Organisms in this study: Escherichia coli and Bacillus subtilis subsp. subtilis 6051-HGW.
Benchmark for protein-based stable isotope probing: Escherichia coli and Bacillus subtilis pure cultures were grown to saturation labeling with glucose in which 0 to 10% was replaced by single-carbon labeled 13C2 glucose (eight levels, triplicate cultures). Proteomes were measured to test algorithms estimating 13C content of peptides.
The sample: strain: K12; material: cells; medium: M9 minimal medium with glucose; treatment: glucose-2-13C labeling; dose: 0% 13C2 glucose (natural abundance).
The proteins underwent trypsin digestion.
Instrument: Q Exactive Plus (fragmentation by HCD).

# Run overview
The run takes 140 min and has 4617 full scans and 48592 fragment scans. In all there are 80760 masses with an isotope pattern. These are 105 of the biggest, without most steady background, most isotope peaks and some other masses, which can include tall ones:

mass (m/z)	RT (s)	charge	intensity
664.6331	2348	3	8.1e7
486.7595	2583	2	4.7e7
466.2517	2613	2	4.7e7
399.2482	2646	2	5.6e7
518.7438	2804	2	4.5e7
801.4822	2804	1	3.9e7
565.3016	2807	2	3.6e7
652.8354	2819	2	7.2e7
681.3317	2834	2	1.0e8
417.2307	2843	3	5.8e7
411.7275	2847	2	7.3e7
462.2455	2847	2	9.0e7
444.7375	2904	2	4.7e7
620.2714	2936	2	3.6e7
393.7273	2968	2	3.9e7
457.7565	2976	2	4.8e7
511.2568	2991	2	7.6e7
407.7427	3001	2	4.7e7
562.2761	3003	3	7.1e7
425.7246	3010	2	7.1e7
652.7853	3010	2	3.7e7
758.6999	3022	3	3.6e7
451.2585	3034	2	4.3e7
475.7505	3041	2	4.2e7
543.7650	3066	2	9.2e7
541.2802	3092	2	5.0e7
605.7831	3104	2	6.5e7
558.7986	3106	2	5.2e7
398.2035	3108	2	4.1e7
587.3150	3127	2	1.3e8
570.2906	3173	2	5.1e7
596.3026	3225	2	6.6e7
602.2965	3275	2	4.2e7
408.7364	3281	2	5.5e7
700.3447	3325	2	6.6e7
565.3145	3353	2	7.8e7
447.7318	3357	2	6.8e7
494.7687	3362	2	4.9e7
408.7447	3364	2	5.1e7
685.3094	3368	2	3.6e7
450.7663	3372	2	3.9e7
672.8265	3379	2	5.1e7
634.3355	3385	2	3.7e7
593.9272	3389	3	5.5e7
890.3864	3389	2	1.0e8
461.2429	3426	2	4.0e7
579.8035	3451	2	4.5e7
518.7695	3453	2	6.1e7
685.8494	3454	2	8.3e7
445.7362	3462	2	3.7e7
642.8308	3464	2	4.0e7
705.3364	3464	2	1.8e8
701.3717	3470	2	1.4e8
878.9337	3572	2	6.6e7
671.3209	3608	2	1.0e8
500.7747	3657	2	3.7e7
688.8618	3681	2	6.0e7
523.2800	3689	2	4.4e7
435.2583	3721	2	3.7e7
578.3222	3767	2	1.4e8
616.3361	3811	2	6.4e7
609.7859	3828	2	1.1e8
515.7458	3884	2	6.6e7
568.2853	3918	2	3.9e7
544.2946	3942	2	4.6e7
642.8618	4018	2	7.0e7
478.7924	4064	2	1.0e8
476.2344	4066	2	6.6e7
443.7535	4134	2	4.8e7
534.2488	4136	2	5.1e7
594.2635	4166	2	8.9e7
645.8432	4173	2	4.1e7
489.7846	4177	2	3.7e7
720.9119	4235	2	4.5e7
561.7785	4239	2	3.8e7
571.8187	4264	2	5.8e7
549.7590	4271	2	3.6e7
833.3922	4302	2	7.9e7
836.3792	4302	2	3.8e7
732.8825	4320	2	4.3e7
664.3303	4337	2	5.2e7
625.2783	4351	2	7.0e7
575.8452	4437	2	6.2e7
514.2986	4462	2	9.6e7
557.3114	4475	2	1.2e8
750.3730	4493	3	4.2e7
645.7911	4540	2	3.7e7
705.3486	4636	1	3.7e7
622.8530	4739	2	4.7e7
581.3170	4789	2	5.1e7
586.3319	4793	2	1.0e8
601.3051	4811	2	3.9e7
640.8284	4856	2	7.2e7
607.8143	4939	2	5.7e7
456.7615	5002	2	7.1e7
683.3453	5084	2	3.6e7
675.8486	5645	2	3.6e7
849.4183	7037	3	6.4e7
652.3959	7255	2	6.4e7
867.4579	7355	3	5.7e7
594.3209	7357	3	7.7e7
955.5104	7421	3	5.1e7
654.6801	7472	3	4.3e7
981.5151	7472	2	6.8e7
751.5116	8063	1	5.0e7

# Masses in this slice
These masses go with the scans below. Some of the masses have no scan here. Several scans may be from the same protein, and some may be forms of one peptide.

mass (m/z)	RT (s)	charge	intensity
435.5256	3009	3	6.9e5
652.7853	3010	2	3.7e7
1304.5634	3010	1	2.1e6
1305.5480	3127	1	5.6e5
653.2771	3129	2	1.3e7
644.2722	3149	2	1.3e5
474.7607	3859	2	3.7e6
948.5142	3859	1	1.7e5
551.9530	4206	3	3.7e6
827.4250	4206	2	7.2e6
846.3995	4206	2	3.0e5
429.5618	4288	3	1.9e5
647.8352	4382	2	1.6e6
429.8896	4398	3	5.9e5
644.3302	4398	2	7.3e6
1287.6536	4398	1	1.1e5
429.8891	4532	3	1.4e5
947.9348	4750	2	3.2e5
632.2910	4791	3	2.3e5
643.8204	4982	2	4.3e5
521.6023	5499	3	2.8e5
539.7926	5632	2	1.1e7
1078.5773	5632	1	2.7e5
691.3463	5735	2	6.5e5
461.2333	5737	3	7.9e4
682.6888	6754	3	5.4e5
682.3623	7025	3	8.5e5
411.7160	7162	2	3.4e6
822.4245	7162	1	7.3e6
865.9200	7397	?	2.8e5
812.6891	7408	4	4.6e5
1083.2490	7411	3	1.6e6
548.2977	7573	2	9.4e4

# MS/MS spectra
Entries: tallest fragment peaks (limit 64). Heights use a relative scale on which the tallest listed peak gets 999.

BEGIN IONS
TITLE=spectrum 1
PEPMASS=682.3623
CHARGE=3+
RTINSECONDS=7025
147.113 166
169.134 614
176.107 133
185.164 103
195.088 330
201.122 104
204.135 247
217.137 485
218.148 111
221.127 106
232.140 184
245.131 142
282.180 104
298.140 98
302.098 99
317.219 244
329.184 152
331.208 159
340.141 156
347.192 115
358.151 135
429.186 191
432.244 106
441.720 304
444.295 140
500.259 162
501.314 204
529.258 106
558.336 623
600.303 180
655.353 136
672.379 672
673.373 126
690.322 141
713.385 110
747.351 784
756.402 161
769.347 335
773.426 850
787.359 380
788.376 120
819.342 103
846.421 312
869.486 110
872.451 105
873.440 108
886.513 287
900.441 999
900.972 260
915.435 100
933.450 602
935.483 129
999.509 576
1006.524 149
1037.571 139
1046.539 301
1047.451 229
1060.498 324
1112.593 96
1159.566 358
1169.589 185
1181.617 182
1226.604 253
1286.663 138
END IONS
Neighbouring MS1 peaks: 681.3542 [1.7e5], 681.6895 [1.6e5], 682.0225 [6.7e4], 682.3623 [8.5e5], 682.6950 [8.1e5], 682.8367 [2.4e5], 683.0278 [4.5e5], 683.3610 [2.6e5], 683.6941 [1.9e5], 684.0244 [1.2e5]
Top hit: LMDSIAKGDEVLTNGGLVGR
Match confidence: 0.99
Assignments:
217.137 a2
232.140 y2
245.131 b2
302.098 int. GDE
329.184 int. LTN
331.208 y3
444.295 y4
501.314 y5
558.336 y6
655.353 y7-NH3
672.379 y7
756.402 y8-NH3
773.426 y8
869.486 y9-NH3
886.513 y9
900.972 y18 2+
1060.498 b10
1159.566 b11
1286.663 y13

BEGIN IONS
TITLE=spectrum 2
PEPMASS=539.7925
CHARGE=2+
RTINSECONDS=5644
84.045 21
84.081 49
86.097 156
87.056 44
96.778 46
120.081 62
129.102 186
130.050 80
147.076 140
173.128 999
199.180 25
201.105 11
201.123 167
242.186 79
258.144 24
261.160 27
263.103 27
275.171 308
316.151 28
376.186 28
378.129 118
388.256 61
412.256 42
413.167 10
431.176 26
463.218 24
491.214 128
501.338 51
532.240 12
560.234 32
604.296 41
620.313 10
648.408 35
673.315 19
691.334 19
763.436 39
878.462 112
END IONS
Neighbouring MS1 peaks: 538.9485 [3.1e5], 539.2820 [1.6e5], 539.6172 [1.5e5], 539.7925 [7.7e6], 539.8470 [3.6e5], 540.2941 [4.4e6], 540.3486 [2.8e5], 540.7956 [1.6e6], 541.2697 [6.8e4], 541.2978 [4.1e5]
Top hit: SLDDFLIKQ
Match confidence: 0.99
Assignments:
84.045 Q-NH3 immonium
84.081 K-NH3 immonium
86.097 L/I immonium
120.081 F immonium
130.050 y1-NH3
147.076 y1
173.128 a2
201.123 b2
242.186 int. IK
258.144 y2-NH3
261.160 int. FL
263.103 int. DF
275.171 y2
316.151 b3
376.186 int. DFL
378.129 int. DDF
388.256 y3
413.167 b4-H2O
431.176 b4
491.214 int. LDDF
501.338 y4
560.234 b5-H2O
648.408 y5
673.315 b6-H2O
691.334 b6
763.436 y6
878.462 y7

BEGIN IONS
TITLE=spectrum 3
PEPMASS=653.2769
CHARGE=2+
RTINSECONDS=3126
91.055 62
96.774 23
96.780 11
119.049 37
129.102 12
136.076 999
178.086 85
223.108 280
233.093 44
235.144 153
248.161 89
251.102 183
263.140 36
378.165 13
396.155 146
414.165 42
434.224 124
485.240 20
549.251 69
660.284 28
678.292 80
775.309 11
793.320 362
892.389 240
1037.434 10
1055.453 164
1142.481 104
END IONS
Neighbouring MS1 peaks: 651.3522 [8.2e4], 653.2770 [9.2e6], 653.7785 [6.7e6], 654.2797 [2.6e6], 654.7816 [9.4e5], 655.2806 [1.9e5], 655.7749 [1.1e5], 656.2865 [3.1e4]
Top hit: YSYVDEN(+0.98)GETK
Match confidence: 0.99
Assignments:
129.102 y1-H2O
136.076 Y immonium
223.108 a2
233.093 b2-H2O
235.144 int. YV-CO
248.161 y2
251.102 b2
263.140 int. YV
378.165 int. YVD
396.155 b3-H2O
414.165 b3
434.224 y4
549.251 y5
660.284 y6-H2O
678.292 y6
775.309 y7-H2O
793.320 y7
892.389 y8
1037.434 y9-H2O
1055.453 y9
1142.481 y10

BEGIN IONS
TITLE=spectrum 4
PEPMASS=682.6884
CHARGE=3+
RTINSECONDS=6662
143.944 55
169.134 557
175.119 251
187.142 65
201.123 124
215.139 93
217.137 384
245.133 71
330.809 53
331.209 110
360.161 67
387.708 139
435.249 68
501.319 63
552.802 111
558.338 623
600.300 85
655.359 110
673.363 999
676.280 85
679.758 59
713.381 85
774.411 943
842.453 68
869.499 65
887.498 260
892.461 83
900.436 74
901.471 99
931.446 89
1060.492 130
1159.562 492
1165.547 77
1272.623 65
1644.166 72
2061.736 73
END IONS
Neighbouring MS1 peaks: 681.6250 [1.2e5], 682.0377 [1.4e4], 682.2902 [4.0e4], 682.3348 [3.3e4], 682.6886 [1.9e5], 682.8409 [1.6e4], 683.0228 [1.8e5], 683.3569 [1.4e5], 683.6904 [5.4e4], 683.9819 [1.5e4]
Relative to scan 1, this peptide measures about 0.98 Da heavier. The peaks in common include that scan's b2, b10, b11, y3, y5 and y6. Moved by the same mass, divided by the ion's charge: scan 1's y7 to 673.363, y8 to 774.411, y9 to 887.498, y18 2+ to 901.471.
Top hit: LMDSIAKGDEVLTN(+0.98)GGLVGR
Match confidence: 0.99
Assignments:
175.119 y1
201.123 int. SI
215.139 int. LT
217.137 a2
245.133 b2
331.209 y3
360.161 b3
387.708 y8 2+
435.249 y9-H2O 2+
501.319 y5
558.338 y6
673.363 y7
774.411 y8
887.498 y9
892.461 y18-H2O 2+
901.471 y18 2+
931.446 b9
1060.492 b10
1159.562 b11

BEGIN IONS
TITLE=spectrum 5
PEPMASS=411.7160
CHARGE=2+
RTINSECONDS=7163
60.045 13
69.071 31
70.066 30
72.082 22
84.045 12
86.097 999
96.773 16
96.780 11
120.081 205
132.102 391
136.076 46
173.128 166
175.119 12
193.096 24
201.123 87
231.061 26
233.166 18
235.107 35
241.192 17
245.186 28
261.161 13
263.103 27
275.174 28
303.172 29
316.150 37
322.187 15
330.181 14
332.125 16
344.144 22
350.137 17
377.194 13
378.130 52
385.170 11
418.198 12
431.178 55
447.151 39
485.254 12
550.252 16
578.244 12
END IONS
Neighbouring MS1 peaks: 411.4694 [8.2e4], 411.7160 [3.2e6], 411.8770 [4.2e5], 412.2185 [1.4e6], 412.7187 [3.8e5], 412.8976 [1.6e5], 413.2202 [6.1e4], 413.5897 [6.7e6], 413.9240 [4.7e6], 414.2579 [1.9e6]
Compared with scan 2, this peptide measures about 256.15 Da lighter. The peaks in common include that scan's b2, b3 and b4. Moved by the same mass: scan 2's y3 to 132.102 (y1 here), y4 to 245.186 (y2 here).
Top hit: SLDDFLI
Match confidence: 0.98
Assignments:
60.045 a1
86.097 L/I immonium
120.081 F immonium
132.102 y1
173.128 a2
201.123 b2
231.061 int. DD
233.166 int. FL-CO
235.107 int. DF-CO
245.186 y2
261.161 int. FL
263.103 int. DF
316.150 b3
344.144 int. LDD
378.130 int. DDF
431.178 b4
550.252 a5
578.244 b5

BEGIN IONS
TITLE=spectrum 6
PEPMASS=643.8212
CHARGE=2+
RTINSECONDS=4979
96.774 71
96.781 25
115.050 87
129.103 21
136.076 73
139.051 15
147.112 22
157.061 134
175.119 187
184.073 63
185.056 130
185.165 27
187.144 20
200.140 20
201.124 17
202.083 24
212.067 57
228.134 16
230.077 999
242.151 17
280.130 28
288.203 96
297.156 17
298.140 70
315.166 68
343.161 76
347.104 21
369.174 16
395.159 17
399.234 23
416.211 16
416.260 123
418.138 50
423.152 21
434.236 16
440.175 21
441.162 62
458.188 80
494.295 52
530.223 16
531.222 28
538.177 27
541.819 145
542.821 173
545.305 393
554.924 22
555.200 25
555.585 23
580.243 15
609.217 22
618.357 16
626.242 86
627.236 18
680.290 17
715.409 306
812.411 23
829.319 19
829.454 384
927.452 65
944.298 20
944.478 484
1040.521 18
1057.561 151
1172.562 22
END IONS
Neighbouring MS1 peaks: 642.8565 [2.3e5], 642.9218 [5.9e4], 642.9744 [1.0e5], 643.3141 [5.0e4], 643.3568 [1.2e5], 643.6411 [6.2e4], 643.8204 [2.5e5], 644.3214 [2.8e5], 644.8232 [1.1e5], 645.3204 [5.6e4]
Top hit: none found

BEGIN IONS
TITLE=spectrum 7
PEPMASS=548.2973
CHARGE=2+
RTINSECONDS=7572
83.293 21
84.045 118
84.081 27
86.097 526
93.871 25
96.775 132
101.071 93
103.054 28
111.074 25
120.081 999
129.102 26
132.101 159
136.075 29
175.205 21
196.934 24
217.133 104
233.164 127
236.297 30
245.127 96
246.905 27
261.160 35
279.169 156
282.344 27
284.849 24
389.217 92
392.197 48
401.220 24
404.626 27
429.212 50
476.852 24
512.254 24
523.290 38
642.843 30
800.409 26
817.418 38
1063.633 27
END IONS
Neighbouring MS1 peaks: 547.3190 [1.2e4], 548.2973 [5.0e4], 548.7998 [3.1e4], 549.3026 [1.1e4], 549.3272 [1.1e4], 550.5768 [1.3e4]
Top hit: LFQPSPFFL
Match confidence: 0.99
Assignments:
84.045 Q-NH3 immonium
86.097 L/I immonium
101.071 Q immonium
120.081 F immonium
132.101 y1
217.133 int. PF-CO
233.164 a2
245.127 int. PF
261.160 b2
279.169 y2
389.217 b3
392.197 int. PFF
429.212 int. PSPF
523.290 y4
817.418 b7

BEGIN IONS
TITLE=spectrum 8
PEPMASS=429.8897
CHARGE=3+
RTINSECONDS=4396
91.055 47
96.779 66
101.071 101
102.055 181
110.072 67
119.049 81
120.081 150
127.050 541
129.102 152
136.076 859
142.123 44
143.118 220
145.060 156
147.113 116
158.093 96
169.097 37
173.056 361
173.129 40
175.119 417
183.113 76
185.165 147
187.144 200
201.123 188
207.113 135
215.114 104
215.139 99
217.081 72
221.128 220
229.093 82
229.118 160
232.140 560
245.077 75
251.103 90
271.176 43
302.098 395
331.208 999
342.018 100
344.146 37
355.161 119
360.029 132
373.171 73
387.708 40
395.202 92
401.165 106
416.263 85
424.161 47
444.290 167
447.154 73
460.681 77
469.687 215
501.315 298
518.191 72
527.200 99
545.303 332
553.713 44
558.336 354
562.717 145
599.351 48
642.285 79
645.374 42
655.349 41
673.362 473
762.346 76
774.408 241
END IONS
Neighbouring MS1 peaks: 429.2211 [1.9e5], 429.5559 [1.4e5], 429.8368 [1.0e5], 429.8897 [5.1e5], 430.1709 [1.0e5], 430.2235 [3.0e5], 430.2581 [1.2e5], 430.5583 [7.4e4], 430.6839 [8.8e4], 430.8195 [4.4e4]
Relative to scan 4, this peptide measures about 758.40 Da lighter. Shared peaks include that scan's y1, y3, y5, y6, y7, y8 and y8 2+. Moved by the same mass: scan 4's b9 to 173.056 (b2 here), b10 to 302.098 (b3 here), b11 to 401.165 (b4 here).
Top hit: GDEVLTN(+0.98)GGLVGR
Match confidence: 0.99
Assignments:
102.055 E immonium
145.060 a2
158.093 y1-NH3
173.056 b2
175.119 y1
187.144 int. LT-CO
201.123 int. EV-CO
215.114 y2-NH3
215.139 int. LT
217.081 int. TN(+0.98)
229.118 int. EV
232.140 y2
245.077 int. DE
302.098 b3
331.208 y3
344.146 int. DEV
373.171 a4
387.708 y8 2+
401.165 b4
444.290 y4
501.315 y5
558.336 y6
673.362 y7
774.408 y8

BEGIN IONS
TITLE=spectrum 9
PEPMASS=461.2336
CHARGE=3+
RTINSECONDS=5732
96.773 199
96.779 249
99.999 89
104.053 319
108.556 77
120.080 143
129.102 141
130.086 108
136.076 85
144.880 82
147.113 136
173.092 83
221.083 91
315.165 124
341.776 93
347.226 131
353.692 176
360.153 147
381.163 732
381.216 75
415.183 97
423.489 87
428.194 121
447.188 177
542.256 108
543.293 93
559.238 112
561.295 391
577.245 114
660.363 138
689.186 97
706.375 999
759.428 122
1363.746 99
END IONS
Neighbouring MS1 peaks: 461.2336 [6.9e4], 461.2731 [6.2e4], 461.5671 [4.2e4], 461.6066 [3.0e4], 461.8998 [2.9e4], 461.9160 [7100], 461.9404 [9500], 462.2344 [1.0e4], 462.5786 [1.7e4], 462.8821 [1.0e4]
Top hit: ATAAMMVPFDSIK
Match confidence: 0.99
Assignments:
104.053 M immonium
120.080 F immonium
129.102 y1-H2O
130.086 y1-NH3
147.113 y1
173.092 b2
315.165 b4
347.226 y3
353.692 y6 2+
360.153 int. PFD
428.194 b5-H2O
447.188 int. PFDS
559.238 b6-H2O
577.245 b6
706.375 y6

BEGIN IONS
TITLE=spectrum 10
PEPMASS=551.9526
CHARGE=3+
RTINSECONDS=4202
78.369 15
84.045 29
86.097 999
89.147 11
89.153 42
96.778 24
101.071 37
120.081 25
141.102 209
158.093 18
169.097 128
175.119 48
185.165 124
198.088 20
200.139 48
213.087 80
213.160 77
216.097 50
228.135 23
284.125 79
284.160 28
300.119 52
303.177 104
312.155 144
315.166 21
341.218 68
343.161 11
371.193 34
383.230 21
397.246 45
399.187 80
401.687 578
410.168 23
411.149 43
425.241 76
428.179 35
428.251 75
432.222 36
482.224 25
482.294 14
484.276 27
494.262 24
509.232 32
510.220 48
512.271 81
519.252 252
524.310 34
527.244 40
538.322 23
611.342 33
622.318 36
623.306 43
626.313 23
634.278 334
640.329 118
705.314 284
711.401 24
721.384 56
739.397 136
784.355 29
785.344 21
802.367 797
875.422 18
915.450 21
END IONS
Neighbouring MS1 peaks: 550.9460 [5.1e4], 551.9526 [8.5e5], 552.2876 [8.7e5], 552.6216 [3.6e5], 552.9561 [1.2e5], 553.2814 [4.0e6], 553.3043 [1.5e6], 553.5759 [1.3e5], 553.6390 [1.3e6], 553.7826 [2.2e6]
Top hit: IVQSPDVIPADSEAGR
Match confidence: 0.99
Assignments:
84.045 E-H2O immonium
86.097 L/I immonium
101.071 Q immonium
141.102 int. PA-CO
158.093 y1-NH3
169.097 int. PA
175.119 y1
185.165 a2
198.088 int. QS-H2O
200.139 int. VQ-CO
213.087 int. PD
213.160 b2
216.097 int. QS
228.135 int. VQ
284.125 int. PAD
300.119 int. SPD
303.177 y3
312.155 int. PDV
315.166 int. VQS
341.218 b3
399.187 int. SPDV
401.687 y8 2+
425.241 int. PDVI
428.179 int. QSPD
428.251 b4
432.222 y4
519.252 y5
622.318 b6-H2O
623.306 b6-NH3
634.278 y6
640.329 b6
705.314 y7
711.401 a7
721.384 b7-H2O
739.397 b7
784.355 y8-H2O
785.344 y8-NH3
802.367 y8
915.450 y9

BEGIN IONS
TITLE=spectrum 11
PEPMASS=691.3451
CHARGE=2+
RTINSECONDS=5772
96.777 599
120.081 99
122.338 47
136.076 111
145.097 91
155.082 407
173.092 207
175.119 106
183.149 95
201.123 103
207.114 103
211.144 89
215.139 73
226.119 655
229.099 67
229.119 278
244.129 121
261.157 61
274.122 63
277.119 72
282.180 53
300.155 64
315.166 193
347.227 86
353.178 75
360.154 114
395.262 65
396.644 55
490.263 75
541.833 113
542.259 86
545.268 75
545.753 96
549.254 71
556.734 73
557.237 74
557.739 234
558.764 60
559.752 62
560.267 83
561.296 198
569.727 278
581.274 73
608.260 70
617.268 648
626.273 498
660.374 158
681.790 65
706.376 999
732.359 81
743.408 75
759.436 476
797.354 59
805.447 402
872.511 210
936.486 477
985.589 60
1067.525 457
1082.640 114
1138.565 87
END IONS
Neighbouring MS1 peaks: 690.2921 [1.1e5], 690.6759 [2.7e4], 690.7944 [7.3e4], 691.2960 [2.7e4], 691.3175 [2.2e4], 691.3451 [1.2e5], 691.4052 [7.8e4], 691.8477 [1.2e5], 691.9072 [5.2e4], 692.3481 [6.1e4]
The same neutral mass as scan 9, in a different charge state. The peaks in common include scan 9's b2, b4, y3 and y6.
Top hit: ATAAMMVPFDSIK
Match confidence: 0.99
Assignments:
120.081 F immonium
145.097 a2
155.082 b2-H2O
173.092 b2
226.119 b3-H2O
244.129 b3
274.122 int. AAM
315.166 b4
347.227 y3
360.154 int. PFD
560.267 int. PFDSI
706.376 y6
805.447 y7
936.486 y8
1067.525 y9
1138.565 y10

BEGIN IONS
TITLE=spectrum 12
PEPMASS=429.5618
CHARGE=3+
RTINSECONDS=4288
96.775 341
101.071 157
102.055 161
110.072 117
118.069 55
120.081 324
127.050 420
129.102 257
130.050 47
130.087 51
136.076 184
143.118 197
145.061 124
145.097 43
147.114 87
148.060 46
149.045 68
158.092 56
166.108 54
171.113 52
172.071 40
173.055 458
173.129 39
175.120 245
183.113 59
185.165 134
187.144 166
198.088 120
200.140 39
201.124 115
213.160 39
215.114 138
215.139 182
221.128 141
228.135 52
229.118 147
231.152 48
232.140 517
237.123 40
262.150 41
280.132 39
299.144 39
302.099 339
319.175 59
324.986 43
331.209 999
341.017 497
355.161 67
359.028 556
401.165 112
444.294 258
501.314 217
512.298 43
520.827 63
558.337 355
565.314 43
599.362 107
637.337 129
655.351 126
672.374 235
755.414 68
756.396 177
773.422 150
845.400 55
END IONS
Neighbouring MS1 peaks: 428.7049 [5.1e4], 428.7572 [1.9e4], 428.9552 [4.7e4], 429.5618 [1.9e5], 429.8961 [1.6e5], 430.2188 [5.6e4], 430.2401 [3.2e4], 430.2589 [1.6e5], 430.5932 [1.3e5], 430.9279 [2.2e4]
Compared with scan 8, the neutral mass is about 0.98 Da lighter. Recurring here: that scan's b3, b4, y1, y2, y3, y4, y5 and y6. Moved by the same mass: that scan's y7 to 672.374, y8 to 773.422.
Top hit: GDEVLTNGGLVGR
Match confidence: 0.99
Assignments:
102.055 E immonium
143.118 int. GL-CO
145.061 a2
158.092 y1-NH3
166.108 y3 2+
171.113 int. GL
172.071 int. NG
173.055 b2
175.120 y1
185.165 int. VL-CO
187.144 int. LT-CO
201.124 int. EV-CO
213.160 int. VL
215.114 y2-NH3
215.139 int. LT
228.135 int. GGL
229.118 int. EV
232.140 y2
302.099 b3
331.209 y3
401.165 b4
444.294 y4
501.314 y5
558.337 y6
655.351 y7-NH3
672.374 y7
755.414 y8-H2O
756.396 y8-NH3
773.422 y8

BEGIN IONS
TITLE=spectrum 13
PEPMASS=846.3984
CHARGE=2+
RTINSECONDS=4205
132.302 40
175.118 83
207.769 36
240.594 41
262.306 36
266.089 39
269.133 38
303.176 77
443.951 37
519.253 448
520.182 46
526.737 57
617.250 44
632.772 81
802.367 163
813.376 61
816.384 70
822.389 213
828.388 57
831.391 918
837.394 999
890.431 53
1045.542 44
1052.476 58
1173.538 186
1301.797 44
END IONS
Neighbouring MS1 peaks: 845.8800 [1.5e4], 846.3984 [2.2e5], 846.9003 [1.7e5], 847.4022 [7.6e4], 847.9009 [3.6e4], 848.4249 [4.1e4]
Top hit: none found

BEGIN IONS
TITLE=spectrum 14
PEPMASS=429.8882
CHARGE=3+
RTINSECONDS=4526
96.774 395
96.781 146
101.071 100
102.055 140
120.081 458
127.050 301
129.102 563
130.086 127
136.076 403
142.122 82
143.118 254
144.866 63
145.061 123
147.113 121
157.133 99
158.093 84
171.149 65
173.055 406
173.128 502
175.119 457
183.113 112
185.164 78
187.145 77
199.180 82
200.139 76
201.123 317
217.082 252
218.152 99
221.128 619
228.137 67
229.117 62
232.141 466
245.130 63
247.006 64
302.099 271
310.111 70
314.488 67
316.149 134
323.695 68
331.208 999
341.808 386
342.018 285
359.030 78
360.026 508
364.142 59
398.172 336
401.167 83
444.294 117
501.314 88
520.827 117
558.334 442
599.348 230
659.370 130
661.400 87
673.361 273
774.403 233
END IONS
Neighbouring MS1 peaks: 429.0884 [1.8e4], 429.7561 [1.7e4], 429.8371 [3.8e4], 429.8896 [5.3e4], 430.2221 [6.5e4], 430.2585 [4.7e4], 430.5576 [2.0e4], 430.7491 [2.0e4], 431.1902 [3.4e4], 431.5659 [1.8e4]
Top hit: not identified

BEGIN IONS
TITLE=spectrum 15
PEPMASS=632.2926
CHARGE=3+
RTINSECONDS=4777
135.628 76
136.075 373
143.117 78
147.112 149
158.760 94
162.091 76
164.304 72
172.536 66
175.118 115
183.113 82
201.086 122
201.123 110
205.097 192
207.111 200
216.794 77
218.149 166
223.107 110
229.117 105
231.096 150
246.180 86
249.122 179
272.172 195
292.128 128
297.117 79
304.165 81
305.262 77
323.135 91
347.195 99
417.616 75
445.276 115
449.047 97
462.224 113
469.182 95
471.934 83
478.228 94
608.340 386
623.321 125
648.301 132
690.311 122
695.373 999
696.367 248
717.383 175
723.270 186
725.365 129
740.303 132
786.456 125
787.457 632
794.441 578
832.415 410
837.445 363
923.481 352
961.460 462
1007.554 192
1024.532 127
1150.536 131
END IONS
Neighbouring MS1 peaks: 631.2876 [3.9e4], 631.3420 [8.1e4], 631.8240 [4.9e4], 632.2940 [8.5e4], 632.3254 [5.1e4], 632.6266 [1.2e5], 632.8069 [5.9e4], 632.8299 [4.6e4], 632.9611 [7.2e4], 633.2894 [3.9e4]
Top hit: FSGNYGNMTEVSYQVAK
Match confidence: 0.98
Assignments:
136.075 Y immonium
147.112 y1
201.123 y2-NH3
207.111 a2
218.149 y2
292.128 b3
445.276 y4
478.228 int. VSYQ
608.340 y5
695.373 y6
723.270 b7-NH3
740.303 b7
794.441 y7
923.481 y8
1024.532 y9

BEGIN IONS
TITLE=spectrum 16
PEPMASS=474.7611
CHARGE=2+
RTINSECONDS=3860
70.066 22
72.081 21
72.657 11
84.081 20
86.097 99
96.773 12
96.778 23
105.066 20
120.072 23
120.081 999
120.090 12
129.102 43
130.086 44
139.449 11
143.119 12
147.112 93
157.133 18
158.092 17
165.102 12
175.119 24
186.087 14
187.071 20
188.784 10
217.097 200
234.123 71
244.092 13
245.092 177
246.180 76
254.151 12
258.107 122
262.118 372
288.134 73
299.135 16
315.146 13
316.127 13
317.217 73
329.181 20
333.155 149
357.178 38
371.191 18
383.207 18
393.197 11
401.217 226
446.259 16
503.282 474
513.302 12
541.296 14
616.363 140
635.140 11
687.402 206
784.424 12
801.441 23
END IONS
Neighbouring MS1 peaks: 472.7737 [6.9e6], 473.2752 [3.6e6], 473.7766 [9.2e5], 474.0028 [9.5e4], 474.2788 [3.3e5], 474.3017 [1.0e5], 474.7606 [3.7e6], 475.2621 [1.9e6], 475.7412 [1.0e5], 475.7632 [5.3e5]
Top hit: FNAIGEAVK
Match confidence: 0.99
Assignments:
72.081 V immonium
84.081 K-NH3 immonium
86.097 L/I immonium
120.081 F immonium
129.102 y1-H2O
130.086 y1-NH3
147.112 y1
158.092 int. NA-CO
186.087 int. NA
187.071 int. GE
234.123 a2
245.092 b2-NH3
246.180 y2
258.107 int. GEA
262.118 b2
315.146 b3-H2O
316.127 b3-NH3
317.217 y3
333.155 b3
357.178 int. GEAV
371.191 int. AIGE
446.259 y4
503.282 y5
616.363 y6
687.402 y7
784.424 y8-NH3
801.441 y8

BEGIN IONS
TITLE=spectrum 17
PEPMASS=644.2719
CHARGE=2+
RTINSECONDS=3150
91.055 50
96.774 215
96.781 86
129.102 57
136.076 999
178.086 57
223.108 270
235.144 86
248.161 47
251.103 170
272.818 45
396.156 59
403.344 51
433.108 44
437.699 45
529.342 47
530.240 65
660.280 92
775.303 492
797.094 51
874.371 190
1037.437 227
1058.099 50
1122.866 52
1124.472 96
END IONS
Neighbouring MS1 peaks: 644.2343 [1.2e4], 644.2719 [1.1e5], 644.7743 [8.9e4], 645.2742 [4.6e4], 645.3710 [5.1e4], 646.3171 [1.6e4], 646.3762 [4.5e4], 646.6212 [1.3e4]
Compared with scan 3, the neutral mass is about 18.01 Da lighter. The peaks in common include that scan's b2 and y2. Shifted by that mass: scan 3's y6 to 660.280, y7 to 775.303, y8 to 874.371, y9 to 1037.437, y10 to 1124.472.
Top hit: YSYVDEN(-17.03)GETK
Match confidence: 0.70
Assignments:
129.102 y1-H2O
136.076 Y immonium
223.108 a2
248.161 y2
251.103 b2
396.156 b3-H2O
437.699 y8 2+
660.280 y6
775.303 y7
874.371 y8
1037.437 y9
1124.472 y10

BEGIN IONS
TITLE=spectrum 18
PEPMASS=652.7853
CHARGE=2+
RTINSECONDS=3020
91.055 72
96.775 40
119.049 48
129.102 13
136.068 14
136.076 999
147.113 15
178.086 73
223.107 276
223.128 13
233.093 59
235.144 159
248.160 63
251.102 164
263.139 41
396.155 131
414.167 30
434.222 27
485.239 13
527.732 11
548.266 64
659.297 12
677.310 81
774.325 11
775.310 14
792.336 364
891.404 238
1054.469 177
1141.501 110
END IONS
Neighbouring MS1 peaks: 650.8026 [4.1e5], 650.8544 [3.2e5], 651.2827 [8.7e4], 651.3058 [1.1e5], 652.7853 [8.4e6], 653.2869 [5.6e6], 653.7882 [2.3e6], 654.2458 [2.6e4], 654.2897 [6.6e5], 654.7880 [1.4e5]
Relative to scan 3, this peptide measures about 0.98 Da lighter. The peaks in common include scan 3's b2, b3, y2 and y4. Shifted by that mass: scan 3's y5 to 548.266, y6 to 677.310, y7 to 792.336, y8 to 891.404, y9 to 1054.469.
Top hit: YSYVDENGETK
Match confidence: 0.99
Assignments:
129.102 y1-H2O
136.076 Y immonium
147.113 y1
223.107 a2
233.093 b2-H2O
235.144 int. YV-CO
248.160 y2
251.102 b2
263.139 int. YV
396.155 b3-H2O
414.167 b3
434.222 y4
527.732 y9 2+
548.266 y5
659.297 y6-H2O
677.310 y6
774.325 y7-H2O
775.310 y7-NH3
792.336 y7
891.404 y8
1054.469 y9
1141.501 y10

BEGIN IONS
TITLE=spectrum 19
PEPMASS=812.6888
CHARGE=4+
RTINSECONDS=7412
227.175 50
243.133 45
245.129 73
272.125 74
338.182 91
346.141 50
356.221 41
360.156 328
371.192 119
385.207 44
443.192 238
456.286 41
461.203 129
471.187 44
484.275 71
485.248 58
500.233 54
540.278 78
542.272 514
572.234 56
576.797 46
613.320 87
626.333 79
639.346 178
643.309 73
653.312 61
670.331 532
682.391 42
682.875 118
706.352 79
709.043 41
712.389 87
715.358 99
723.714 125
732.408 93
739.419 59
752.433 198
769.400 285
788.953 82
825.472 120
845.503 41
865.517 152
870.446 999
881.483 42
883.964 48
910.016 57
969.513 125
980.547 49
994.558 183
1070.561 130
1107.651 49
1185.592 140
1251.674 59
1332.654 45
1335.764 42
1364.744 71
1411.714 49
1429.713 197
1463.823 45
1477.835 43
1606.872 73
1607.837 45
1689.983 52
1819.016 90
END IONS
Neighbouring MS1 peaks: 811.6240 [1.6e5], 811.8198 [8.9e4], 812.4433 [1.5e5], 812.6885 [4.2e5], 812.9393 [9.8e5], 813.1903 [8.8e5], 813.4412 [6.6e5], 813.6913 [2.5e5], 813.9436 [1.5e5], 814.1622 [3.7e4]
Top hit: VIN(+0.98)GVVELPKDQAVLIEPFDTVTVQGFYR
Match confidence: 0.90
Assignments:
227.175 int. LI
243.133 int. EL
245.129 int. PF
272.125 int. N(+0.98)GV
338.182 y2
356.221 int. LIE
360.156 int. PFD
371.192 int. N(+0.98)GVV
385.207 b4
461.203 int. PFDT
484.275 b5
485.248 y3
540.278 int. PKDQA
542.272 y4
639.346 int. PKDQAV
653.312 y5-NH3
670.331 y5
682.875 b13 2+
706.352 y12-H2O 2+
712.389 b7
715.358 y12 2+
732.408 b14 2+
769.400 y6
788.953 b15 2+
825.472 b8
845.503 b16 2+
870.446 y7
883.964 y15-H2O 2+
910.016 b17 2+
969.513 y8
1070.561 y9
1185.592 y10
1332.654 y11
1364.744 b13
1411.714 y12-H2O
1429.713 y12
1463.823 b14
1689.983 b16
1819.016 b17

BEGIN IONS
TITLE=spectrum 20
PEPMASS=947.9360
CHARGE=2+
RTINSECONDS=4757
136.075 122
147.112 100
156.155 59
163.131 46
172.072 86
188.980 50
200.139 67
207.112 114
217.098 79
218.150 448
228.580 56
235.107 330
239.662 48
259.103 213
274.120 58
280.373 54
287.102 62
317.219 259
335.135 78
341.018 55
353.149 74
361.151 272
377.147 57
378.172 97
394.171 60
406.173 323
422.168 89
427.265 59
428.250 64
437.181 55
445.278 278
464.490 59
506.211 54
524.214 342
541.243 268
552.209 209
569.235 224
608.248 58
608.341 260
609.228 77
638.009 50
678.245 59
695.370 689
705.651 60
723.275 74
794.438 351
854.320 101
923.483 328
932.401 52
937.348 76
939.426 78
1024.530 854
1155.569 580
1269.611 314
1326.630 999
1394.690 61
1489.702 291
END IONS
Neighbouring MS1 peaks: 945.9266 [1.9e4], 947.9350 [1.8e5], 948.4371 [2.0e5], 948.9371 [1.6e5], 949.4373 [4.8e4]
The same neutral mass as scan 15, at another charge and at about the same time. Shared peaks include scan 15's y1, y2, y4, y5, y6, y7, y8 and y9.
Top hit: FSGNYGNMTEVSYQVAK
Match confidence: 0.99
Assignments:
136.075 Y immonium
147.112 y1
172.072 int. GN
200.139 y2-H2O
207.112 a2
217.098 b2-H2O
218.150 y2
235.107 b2
259.103 int. SGN
274.120 b3-H2O
317.219 y3
335.135 int. GNY
406.173 b4
422.168 int. SGNY
427.265 y4-H2O
428.250 y4-NH3
445.278 y4
541.243 a5
552.209 b5-NH3
569.235 b5
608.248 b6-H2O
608.341 y5
609.228 b6-NH3
695.370 y6
723.275 b7-NH3
794.438 y7
854.320 b8-NH3
923.483 y8
939.426 p-NH3 2+
1024.530 y9
1155.569 y10
1269.611 y11
1326.630 y12
1489.702 y13

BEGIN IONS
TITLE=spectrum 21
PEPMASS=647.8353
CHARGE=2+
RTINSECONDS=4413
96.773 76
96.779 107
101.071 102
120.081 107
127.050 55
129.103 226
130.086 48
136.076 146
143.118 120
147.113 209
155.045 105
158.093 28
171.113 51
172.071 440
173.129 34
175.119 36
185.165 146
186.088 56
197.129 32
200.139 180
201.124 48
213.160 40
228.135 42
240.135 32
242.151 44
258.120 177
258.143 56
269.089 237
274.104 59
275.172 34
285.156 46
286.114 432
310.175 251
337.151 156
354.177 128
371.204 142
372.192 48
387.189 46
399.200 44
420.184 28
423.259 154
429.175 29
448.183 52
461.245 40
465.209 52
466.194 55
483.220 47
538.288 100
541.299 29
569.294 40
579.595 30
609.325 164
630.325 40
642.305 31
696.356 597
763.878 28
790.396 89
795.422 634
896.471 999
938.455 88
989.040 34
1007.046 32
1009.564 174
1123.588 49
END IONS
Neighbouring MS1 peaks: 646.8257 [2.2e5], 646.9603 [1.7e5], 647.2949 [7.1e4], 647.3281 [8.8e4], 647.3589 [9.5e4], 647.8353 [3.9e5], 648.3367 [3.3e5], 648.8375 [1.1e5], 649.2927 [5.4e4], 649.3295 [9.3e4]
Top hit: GNNLTVSADLYK
Match confidence: 0.99
Assignments:
129.103 y1-H2O
130.086 y1-NH3
136.076 Y immonium
147.113 y1
155.045 b2-NH3
172.071 b2
173.129 int. TV-CO
200.139 int. NL-CO
201.124 int. TV
228.135 int. NL
240.135 int. VSA-H2O
258.120 a3
258.143 int. VSA
269.089 b3-NH3
274.104 int. SAD
286.114 b3
310.175 y2
371.204 a4
387.189 int. SADL
399.200 b4
423.259 y3
483.220 b5-NH3
538.288 y4
609.325 y5
696.356 y6
795.422 y7
896.471 y8
1009.564 y9
1123.588 y10

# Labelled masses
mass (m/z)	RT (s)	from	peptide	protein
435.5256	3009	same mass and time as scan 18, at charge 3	YSYVDENGETK	hns
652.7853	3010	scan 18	YSYVDENGETK	hns
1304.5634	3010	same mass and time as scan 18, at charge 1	YSYVDENGETK	hns
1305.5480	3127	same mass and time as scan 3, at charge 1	YSYVDEN(+0.98)GETK	hns
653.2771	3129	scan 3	YSYVDEN(+0.98)GETK	hns
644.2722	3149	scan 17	YSYVDEN(-17.03)GETK (uncertain)	hns, if the peptide is right
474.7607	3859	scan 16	FNAIGEAVK	ydgH
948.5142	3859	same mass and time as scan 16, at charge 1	FNAIGEAVK	ydgH
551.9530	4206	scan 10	IVQSPDVIPADSEAGR	ydgH
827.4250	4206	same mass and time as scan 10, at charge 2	IVQSPDVIPADSEAGR	ydgH
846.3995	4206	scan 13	unknown	-
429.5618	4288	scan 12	GDEVLTNGGLVGR	yajC
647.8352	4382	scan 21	GNNLTVSADLYK	ydgH
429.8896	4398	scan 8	GDEVLTN(+0.98)GGLVGR	yajC
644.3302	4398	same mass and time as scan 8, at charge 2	GDEVLTN(+0.98)GGLVGR	yajC
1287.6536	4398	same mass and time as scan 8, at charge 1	GDEVLTN(+0.98)GGLVGR	yajC
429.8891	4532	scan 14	unknown	-
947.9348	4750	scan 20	FSGNYGNMTEVSYQVAK	ydgH
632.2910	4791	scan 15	FSGNYGNMTEVSYQVAK	ydgH
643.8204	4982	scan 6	unknown	-
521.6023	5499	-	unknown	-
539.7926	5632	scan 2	SLDDFLIKQ	hns
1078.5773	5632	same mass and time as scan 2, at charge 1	SLDDFLIKQ	hns
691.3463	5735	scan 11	ATAAMMVPFDSIK	ydgH
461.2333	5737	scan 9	ATAAMMVPFDSIK	ydgH
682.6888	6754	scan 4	LMDSIAKGDEVLTN(+0.98)GGLVGR	yajC
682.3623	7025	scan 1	LMDSIAKGDEVLTNGGLVGR	yajC
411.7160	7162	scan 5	SLDDFLI	hns (or a close relative)
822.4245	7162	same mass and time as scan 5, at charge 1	SLDDFLI	hns (or a close relative)
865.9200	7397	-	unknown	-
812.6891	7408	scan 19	VIN(+0.98)GVVELPKDQAVLIEPFDTVTVQGFYR	ydgH
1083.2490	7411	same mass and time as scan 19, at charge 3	VIN(+0.98)GVVELPKDQAVLIEPFDTVTVQGFYR	ydgH
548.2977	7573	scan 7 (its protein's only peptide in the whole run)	LFQPSPFFL	trkA (rests on one peptide)

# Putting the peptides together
- Scans 1, 4, 8 and 12: 2 peptides of Sec translocon accessory complex subunit YajC (yajC, P0ADZ9). These scans cover residues 52-71 of its 110 residues.
- Scans 2, 3, 5 and 18: 3 peptides of DNA-binding protein H-NS (hns, P0ACG0). These scans cover residues 97-107 and 129-137 of its 137 residues. 1 of the peptides could also come from a close relative. Scan 17 may belong here too.
- Scans 9, 10, 11, 15, 16, 19, 20 and 21: 6 peptides of Protein YdgH (ydgH, P76177). These scans cover residues 46-54, 103-131, 181-196, 254-283 and 303-314 of its 314 residues.